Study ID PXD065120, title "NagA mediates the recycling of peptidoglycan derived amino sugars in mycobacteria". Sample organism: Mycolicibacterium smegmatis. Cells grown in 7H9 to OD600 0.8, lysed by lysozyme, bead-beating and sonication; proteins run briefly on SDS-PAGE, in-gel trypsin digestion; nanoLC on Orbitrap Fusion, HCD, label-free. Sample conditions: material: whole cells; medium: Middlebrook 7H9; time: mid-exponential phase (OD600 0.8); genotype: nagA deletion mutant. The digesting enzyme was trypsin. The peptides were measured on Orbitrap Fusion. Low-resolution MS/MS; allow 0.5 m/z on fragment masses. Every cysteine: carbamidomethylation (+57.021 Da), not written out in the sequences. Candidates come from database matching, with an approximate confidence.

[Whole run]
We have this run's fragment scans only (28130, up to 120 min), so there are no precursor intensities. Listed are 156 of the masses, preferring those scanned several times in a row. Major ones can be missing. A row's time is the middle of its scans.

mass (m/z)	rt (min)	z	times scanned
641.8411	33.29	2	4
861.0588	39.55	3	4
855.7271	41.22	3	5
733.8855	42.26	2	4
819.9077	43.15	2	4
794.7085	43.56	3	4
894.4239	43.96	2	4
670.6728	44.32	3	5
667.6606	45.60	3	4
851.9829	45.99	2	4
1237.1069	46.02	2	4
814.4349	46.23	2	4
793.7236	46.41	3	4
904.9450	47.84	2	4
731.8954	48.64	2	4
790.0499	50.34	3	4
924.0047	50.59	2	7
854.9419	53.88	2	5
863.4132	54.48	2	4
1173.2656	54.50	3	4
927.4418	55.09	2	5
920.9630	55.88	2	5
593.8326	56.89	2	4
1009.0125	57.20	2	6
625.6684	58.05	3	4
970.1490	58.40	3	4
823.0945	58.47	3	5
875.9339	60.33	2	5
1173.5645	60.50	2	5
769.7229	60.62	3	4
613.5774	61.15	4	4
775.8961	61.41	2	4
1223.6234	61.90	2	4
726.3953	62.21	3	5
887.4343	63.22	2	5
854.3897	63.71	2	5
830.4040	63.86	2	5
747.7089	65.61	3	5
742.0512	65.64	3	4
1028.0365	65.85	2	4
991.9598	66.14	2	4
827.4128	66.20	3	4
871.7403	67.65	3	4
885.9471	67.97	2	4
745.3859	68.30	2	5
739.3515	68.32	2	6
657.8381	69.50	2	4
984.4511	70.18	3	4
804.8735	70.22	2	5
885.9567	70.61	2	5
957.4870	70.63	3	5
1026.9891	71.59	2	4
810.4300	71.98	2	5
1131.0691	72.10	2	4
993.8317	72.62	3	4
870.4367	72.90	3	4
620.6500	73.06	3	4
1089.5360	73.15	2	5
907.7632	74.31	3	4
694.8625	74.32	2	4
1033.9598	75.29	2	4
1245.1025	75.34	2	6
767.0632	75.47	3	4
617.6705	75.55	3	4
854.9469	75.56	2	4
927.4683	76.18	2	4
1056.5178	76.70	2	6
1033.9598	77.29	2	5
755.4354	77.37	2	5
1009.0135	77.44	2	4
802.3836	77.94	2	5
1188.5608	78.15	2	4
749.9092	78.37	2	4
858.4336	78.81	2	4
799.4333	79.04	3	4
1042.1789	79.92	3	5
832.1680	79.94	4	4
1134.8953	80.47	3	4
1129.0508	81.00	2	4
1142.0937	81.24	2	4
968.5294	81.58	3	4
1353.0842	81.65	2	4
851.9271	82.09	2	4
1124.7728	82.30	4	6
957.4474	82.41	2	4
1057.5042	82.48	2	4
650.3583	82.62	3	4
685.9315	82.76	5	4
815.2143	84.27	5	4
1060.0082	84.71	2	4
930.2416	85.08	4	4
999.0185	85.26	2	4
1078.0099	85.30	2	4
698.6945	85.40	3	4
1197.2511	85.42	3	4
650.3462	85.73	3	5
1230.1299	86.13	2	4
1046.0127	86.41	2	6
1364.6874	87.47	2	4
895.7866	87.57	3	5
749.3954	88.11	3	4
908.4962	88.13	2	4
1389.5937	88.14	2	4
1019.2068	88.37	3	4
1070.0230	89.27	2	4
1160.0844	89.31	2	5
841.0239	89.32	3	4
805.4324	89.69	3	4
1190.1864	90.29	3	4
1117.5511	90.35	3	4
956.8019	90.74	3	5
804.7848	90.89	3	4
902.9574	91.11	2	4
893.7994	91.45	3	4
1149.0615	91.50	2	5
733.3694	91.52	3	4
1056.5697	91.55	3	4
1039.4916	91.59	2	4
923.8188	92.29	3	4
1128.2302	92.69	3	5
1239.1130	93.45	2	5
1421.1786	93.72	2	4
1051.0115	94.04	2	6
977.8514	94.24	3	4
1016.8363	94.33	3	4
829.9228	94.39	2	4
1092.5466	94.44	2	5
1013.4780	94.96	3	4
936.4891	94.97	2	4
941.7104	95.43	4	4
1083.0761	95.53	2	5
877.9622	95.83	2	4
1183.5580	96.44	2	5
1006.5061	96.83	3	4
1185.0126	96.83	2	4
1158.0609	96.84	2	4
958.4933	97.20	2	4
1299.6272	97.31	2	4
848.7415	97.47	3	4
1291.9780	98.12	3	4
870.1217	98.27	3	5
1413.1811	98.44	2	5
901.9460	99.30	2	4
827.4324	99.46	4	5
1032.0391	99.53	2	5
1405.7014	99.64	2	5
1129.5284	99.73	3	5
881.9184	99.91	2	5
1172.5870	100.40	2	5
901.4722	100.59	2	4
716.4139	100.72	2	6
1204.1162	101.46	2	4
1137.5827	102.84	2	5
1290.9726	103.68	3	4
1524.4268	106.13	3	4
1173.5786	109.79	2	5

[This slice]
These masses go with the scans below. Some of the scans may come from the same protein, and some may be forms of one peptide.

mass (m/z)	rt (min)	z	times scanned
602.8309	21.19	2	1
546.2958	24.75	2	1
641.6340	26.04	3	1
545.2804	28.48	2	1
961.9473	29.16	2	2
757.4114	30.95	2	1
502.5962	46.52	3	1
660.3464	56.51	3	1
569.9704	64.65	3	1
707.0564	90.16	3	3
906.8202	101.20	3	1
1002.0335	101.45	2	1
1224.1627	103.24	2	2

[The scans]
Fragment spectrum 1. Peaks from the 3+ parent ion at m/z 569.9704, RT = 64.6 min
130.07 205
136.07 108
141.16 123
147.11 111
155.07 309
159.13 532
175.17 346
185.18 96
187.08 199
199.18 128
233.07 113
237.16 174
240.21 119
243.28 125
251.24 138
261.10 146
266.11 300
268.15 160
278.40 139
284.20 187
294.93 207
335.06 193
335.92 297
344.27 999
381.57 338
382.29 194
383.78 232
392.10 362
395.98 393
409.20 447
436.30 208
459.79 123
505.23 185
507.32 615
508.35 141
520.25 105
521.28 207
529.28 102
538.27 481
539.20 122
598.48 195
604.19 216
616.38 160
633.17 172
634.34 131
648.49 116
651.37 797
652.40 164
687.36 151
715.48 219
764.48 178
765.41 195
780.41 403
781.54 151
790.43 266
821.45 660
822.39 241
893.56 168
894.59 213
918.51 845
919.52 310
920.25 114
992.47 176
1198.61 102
Peptide call: AAVHQPWPGLIEAYR - confident, 99%
From: Threonine synthase (thrC, A0R220)
Peak assignments:
ion	m/z
y8	918.51
y5	651.37
y7	821.45
b5	507.32
immonium W	159.13
y4	538.27
y3	409.20
b7(2+)	395.98
y1	175.17
y8 iso1	919.52
b7	790.43
y7 iso1	822.39
b6	604.19
y4-NH3	521.28
y6	764.48
y5 iso1	652.40
b5 iso1	508.35
y8(2+)	459.79
y4 iso1	539.20
immonium Y	136.07
y4-H2O or b10-H2O(2+)	520.25
b10(2+)	529.28

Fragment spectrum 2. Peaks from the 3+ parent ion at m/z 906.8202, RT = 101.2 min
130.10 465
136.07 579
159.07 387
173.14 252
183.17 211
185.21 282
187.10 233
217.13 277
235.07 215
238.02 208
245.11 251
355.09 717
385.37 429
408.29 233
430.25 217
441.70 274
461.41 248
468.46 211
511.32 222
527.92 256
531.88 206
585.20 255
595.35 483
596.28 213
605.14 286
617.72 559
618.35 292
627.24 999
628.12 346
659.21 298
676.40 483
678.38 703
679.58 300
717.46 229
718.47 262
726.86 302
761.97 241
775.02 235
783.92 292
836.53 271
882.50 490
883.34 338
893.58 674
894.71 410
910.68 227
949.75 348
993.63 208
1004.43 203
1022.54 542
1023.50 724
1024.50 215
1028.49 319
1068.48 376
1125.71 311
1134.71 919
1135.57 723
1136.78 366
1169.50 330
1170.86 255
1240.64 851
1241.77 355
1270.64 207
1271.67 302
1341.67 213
Peptide call: DRLPIGDDWTTVTLLEGGTPLIHAK - confident, 99%
From: Threonine synthase (thrC, A0R220)
Peak assignments:
ion	m/z
y3	355.09
y6	678.38
y9	893.58
y10	1022.54
b8	882.50
b5	595.35
b12-H2O(2+)	676.40
y1-NH3	130.10
y9 iso1	894.71
immonium W	159.07
b9	1068.48
b8 iso1	883.34
b10	1169.50
b13-H2O(2+)	726.86
b8(2+)	441.70
y8	836.53
b10(2+)	585.20
b5 iso1	596.28
b11	1270.64
y10-H2O	1004.43

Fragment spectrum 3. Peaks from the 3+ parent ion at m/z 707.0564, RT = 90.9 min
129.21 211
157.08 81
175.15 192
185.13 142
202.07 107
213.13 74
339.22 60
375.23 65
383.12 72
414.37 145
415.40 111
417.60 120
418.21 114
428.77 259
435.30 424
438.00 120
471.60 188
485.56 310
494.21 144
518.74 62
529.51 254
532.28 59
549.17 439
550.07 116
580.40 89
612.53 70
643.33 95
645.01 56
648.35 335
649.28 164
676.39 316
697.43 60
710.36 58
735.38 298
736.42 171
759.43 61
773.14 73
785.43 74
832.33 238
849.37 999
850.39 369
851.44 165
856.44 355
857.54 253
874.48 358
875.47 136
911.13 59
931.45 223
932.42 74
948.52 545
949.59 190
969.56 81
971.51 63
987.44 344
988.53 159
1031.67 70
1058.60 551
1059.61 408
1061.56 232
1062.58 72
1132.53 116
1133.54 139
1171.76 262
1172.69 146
Peptide call: KLTADFPTIALVNSVNPYR - confident, 99%
From: Threonine synthase (thrC, A0R220)
Peak assignments:
ion	m/z
y7	849.37
b10	1058.60
y8	948.52
y4	549.17
y3	435.30
b10 iso1	1059.61
y7 iso1	850.39
b8	874.48
b8-H2O	856.44
y5	648.35
b6	676.39
y6	735.38
b11	1171.76
b8-H2O iso1	857.54
y7-NH3	832.33
y9	1061.56
y8-NH3	931.45
y1	175.15
y8 iso1	949.59
y5 iso1	649.28
b11 iso1	1172.69
b4	414.37
b9(2+)	494.21
b8 iso1	875.47
b8(2+)	438.00
y4 iso1	550.07
y10	1132.53
y3-NH3	418.21
b9-H2O	969.56
y1-H2O	157.08
y8-NH3 iso1	932.42
y9 iso1	1062.58
y4-NH3	532.28

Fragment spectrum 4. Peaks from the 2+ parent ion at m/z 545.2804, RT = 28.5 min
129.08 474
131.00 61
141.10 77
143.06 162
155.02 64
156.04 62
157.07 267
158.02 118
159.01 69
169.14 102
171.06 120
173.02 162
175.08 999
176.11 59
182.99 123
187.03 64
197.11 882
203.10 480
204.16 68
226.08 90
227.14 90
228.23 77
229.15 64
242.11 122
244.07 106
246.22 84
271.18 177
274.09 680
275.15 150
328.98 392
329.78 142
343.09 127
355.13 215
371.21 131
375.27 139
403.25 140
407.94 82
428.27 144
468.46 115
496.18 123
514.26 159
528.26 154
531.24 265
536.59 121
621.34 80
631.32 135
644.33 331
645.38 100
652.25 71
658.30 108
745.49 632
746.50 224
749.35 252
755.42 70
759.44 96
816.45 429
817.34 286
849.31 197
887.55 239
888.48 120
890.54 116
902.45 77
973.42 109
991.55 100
Peptide call: SDAATLQVER - confident, 99%
From: Polyphosphate kinase-2-related domain-containing protein (MSMEI_0893, I7FEU6)
Peak assignments:
ion	m/z
y1 or a2	175.08
b3	274.09
y6	745.49
b2	203.10
y7	816.45
y5	644.33
y7 iso1	817.34
y1-H2O	157.07
y4	531.24
y8	887.55
y6 iso1	746.50
y4-NH3	514.26
y3	403.25
y8 iso1	888.48
y5 iso1	645.38
a3	246.22

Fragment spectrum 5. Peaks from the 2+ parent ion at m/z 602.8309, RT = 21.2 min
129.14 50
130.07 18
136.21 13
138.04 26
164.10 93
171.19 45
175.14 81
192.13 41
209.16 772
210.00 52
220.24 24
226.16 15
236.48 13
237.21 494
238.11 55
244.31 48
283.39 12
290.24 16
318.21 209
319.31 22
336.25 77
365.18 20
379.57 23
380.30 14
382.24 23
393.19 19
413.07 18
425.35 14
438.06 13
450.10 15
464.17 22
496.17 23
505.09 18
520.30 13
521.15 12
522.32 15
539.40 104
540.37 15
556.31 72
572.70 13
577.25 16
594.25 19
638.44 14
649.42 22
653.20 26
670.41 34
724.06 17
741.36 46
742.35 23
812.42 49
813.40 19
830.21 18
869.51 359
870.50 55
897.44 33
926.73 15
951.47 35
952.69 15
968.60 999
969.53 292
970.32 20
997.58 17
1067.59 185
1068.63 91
Peptide call: HVVGAANPQGVR - confident, 99%
From: Polyphosphate kinase-2-related domain-containing protein (MSMEI_0893, I7FEU6)
Peak assignments:
ion	m/z
y10	968.60
a2	209.16
b2	237.21
y9	869.51
y10 iso1	969.53
b3-H2O	318.21
y11	1067.59
y5-NH3	539.40
y11 iso1	1068.63
y1	175.14
b3	336.25
y5	556.31
y9 iso1	870.50
y8	812.42
y7	741.36
y10-NH3	951.47
y6	670.41
y7 iso1	742.35
b5	464.17
b7	649.42
y8 iso1	813.40
y5-NH3 iso1	540.37

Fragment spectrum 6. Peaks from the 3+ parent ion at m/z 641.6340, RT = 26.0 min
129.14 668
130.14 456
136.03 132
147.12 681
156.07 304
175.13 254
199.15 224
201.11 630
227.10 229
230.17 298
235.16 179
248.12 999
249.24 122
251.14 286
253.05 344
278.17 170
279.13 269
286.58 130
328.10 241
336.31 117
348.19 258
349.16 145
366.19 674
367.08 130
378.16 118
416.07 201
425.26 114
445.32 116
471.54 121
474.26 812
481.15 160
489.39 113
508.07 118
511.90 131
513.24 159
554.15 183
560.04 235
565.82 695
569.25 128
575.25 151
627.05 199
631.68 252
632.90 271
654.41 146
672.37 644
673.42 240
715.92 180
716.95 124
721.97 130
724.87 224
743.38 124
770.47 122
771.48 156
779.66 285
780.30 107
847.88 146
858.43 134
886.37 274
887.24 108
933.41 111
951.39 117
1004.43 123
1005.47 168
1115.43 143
Peptide call: DNMLEFCDPEIVEALK - probable, 85%; or something else - unlikely, 15%
From: Soluble pyridine nucleotide transhydrogenase (sthA, A0QVZ1)
Peak assignments:
ion	m/z
b4	474.26
y1	147.12
y1-H2O	129.14
y6	672.37
b2	230.17
y6 iso1	673.42
b8(2+)	513.24
y6-H2O	654.41
y14(2+)	847.88

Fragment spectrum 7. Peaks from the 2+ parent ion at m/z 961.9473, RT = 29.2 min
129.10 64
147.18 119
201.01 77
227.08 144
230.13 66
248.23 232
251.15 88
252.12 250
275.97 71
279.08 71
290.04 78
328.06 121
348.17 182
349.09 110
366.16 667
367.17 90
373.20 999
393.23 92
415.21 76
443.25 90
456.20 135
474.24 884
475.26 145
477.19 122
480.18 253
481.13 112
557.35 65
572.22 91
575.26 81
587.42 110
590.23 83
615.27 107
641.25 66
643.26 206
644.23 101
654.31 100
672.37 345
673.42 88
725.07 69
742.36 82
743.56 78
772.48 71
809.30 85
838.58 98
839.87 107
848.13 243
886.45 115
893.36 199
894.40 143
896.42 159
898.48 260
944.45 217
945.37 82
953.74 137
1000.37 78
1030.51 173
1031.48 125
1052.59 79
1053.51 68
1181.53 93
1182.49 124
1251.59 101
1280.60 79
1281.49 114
Same neutral mass as scan 6, in a different charge state, but 3 min later. The peaks in common include scan 6's b2, b4, y1 and y6.
Peptide call: DNMLEFCDPEIVEALK - probable, 90%
From: Soluble pyridine nucleotide transhydrogenase (sthA, A0QVZ1)
Peak assignments:
ion	m/z
b4	474.24
y6	672.37
y8	898.48
b7-NH3	893.36
b4 iso1	475.26
b7-NH3 iso1	894.40
p-NH3(2+)	953.74
b4-H2O	456.20
y1	147.18
y10(2+)	587.42
b10	1251.59
y4-NH3	443.25
y6 iso1	673.42
a5	575.26
b2	230.13
y1-H2O	129.10

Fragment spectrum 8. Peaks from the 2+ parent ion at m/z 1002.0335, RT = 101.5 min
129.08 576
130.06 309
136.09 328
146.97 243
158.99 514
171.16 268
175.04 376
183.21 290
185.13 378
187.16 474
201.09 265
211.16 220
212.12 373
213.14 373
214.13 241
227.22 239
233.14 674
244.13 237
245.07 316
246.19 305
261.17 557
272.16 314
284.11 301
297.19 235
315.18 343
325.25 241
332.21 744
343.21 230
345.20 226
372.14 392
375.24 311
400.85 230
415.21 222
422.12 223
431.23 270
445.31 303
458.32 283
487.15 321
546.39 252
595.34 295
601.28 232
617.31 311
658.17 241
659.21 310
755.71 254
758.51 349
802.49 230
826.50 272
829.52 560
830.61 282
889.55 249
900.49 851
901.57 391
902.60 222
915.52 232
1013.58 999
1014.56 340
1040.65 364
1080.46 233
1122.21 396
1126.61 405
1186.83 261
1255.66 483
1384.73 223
Peptide call: FLAATDEEILAAYHLVAR - confident, 99%
From: Threonine synthase (thrC, A0R220)
Peak assignments:
ion	m/z
y9	1013.58
y8	900.49
b3	332.21
a2	233.14
y7	829.52
b2	261.17
y11	1255.66
y10	1126.61
y8 iso1	901.57
y1	175.04
y6	758.51
y9 iso1	1014.56
immonium Y	136.09
a4	375.24
y2	246.19
y5	595.34
y4	458.32
y7 iso1	830.61
b2-NH3	244.13
b6-H2O	601.28
y3	345.20
y12	1384.73

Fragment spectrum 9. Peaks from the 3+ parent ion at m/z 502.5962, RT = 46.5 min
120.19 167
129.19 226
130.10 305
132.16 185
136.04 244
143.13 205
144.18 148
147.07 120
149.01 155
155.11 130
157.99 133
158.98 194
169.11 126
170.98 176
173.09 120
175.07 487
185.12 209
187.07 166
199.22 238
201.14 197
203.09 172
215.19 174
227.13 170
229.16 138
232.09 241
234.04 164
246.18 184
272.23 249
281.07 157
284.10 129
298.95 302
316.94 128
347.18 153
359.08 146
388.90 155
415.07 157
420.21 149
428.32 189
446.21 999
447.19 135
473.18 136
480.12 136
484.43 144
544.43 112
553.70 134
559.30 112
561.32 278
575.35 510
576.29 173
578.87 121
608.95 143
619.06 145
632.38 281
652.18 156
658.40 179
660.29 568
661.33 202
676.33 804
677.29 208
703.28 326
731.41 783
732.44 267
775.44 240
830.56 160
Peptide call: DRGMTVAVTESLAR - confident, 99%
From: Threonine synthase (thrC, A0R220)
Peak assignments:
ion	m/z
y4	446.21
y6	676.33
b7	731.41
b6	660.29
y5	575.35
y1	175.07
b5	561.32
b7 iso1	732.44
b2	272.23
y7	775.44
y6 iso1	677.29
b6 iso1	661.33
y2	246.18
y5 iso1	576.29
b8	830.56
y3	359.08
y2-NH3	229.16
y9(2+)	473.18
y4 iso1	447.19

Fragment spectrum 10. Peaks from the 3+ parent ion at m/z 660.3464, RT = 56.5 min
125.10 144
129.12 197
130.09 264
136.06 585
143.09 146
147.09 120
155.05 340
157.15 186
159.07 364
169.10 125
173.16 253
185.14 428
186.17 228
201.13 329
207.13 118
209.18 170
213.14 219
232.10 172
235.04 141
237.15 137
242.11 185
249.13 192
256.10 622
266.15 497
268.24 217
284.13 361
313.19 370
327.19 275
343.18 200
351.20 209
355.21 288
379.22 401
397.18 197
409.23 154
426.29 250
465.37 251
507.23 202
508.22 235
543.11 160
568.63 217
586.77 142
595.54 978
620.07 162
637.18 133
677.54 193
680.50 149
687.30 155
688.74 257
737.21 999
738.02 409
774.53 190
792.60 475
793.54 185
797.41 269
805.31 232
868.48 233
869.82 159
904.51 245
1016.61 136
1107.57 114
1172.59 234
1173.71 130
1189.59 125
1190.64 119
Compared with scan 1, the neutral mass is about 271.13 Da heavier. Shared peaks include scan 1's b5. Shifted by that mass, divided by the ion's charge: scan 1's y3 to 680.50 (y5 here), y8 to 1189.59 (y10 here), y8(2+) to 595.54 (y10(2+) here).
Peptide call: AAVHQPWPGLIEAYRDR - probable, 90%
From: Threonine synthase (thrC, A0R220)
Peak assignments:
ion	m/z
y12(2+)	737.21
y10(2+)	595.54
immonium Y	136.06
b4	379.22
immonium W	159.07
y11(2+)	688.74
y7-H2O	904.51
a4	351.20
b5	507.23
y1-H2O	157.15
b3	242.11
y14(2+)	869.82
y5	680.50
b2	143.09
b2-H2O	125.10
y10	1189.59

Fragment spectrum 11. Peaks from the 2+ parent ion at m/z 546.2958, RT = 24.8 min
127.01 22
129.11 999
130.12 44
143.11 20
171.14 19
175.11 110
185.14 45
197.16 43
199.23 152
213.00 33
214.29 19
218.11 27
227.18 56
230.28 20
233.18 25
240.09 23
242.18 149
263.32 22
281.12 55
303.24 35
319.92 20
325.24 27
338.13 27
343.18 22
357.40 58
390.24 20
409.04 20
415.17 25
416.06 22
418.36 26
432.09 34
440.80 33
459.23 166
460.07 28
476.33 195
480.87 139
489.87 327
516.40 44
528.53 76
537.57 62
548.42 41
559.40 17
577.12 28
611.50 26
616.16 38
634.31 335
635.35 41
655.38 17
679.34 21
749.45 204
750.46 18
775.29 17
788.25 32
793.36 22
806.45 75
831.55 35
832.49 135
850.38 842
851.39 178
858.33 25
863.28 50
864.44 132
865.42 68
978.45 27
Peptide call: IKTDGTPGFR - confident, 99%
From: Polyphosphate kinase-2-related domain-containing protein (MSMEI_0893, I7FEU6)
Peak assignments:
ion	m/z
y8	850.38
y6	634.31
y9(2+)	489.87
y7	749.45
y4	476.33
y8 iso1	851.39
y4-NH3 or b9(2+)	459.23
b2	242.18
y9-H2O(2+)	480.87
y1	175.11
y6 iso1	635.35
b3-H2O	325.24
y9	978.45
b3	343.18
y7 iso1	750.46

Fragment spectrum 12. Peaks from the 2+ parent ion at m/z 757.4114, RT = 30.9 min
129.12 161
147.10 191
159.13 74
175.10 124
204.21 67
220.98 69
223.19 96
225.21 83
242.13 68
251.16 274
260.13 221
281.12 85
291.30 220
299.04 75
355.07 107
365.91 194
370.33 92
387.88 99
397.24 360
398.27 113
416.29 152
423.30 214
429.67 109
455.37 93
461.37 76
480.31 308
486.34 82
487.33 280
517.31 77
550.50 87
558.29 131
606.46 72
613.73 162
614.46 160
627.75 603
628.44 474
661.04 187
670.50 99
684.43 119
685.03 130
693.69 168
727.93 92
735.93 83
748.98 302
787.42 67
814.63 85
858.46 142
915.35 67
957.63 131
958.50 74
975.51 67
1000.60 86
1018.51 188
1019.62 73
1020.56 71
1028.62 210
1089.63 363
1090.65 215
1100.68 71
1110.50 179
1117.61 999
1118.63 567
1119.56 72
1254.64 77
Peptide call: RISELTGCTVHLK - confident, 99%
From: Threonine synthase (thrC, A0R220)
Peak assignments:
ion	m/z
b10	1117.61
b11(2+)	627.75
b10 iso1	1118.63
y3	397.24
y2	260.13
y9	1028.62
y1	147.10
b9	1018.51
a1 or y1-H2O	129.12
b12(2+)	684.43
y3 iso1	398.27
y12-H2O(2+)	670.50
y6-H2O(2+) or b7-H2O(2+)	370.33
b4	486.34
b11	1254.64
b9 iso1	1019.62
b10-NH3	1100.68
y8	915.35

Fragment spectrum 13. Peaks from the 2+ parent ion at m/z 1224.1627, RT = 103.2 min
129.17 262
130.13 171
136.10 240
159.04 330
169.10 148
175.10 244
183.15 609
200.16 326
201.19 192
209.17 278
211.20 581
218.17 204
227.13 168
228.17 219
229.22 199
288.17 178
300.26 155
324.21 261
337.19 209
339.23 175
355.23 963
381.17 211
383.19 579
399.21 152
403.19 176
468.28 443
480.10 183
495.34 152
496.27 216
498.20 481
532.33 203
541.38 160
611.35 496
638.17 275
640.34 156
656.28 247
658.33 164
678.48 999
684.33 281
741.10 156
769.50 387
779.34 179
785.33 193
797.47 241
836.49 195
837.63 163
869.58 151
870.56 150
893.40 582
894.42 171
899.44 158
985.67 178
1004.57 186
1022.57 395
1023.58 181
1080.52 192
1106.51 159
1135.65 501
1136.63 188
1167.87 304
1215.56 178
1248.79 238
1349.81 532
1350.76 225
Relative to scan 2, the neutral mass is about 271.13 Da lighter. The peaks in common include scan 2's y3, y6, y8, y9 and y10. Moved by the same mass: that scan's b5 to 324.21 (b3 here), b8 to 611.35 (b6 here), b9 to 797.47 (b7 here).
Peptide call: LPIGDDWTTVTLLEGGTPLIHAK - confident, 99%
From: Threonine synthase (thrC, A0R220)
Peak assignments:
ion	m/z
y6	678.48
y3	355.23
a2	183.15
y9	893.40
b2	211.20
y13	1349.81
y11	1135.65
b6	611.35
y4	468.28
y10	1022.57
immonium W	159.04
y2-H2O	200.16
y22(2+)	1167.87
y1-H2O	129.17
b3	324.21
b7	797.47
y12	1248.79
y13 iso1	1350.76
b5	496.27
b4	381.17
y3-H2O	337.19
y2	218.17
y8	836.49
b10-H2O	1080.52
y11 iso1	1136.63
y10-H2O	1004.57
y10 iso1	1023.58
b7-H2O	779.34
y9 iso1	894.42

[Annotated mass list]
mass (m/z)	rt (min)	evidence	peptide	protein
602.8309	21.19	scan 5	HVVGAANPQGVR	Polyphosphate kinase-2-related domain-containing protein (I7FEU6)
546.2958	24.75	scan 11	IKTDGTPGFR	Polyphosphate kinase-2-related domain-containing protein (I7FEU6)
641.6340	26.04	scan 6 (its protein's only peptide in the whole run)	DNMLEFCDPEIVEALK	sthA (rests on one peptide)
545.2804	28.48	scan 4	SDAATLQVER	Polyphosphate kinase-2-related domain-containing protein (I7FEU6)
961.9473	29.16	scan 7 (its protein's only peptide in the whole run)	DNMLEFCDPEIVEALK	sthA (rests on one peptide)
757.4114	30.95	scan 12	RISELTGCTVHLK	thrC
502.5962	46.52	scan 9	DRGMTVAVTESLAR	thrC
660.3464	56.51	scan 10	AAVHQPWPGLIEAYRDR	thrC
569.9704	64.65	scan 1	AAVHQPWPGLIEAYR	thrC
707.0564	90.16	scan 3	KLTADFPTIALVNSVNPYR	thrC
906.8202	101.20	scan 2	DRLPIGDDWTTVTLLEGGTPLIHAK	thrC
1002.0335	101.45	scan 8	FLAATDEEILAAYHLVAR	thrC
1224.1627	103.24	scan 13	LPIGDDWTTVTLLEGGTPLIHAK	thrC

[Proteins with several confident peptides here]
- Scans 1, 2, 3, 8, 9, 10, 12 and 13: 8 peptides of Threonine synthase (thrC, A0R220). These scans cover residues 6-58, 70-83, 151-169 and 272-289 of its 360 residues.
- Scans 4, 5 and 11: 3 peptides of Polyphosphate kinase-2-related domain-containing protein (MSMEI_0893, I7FEU6). These scans cover residues 40-49, 53-62 and 104-115 of its 299 residues.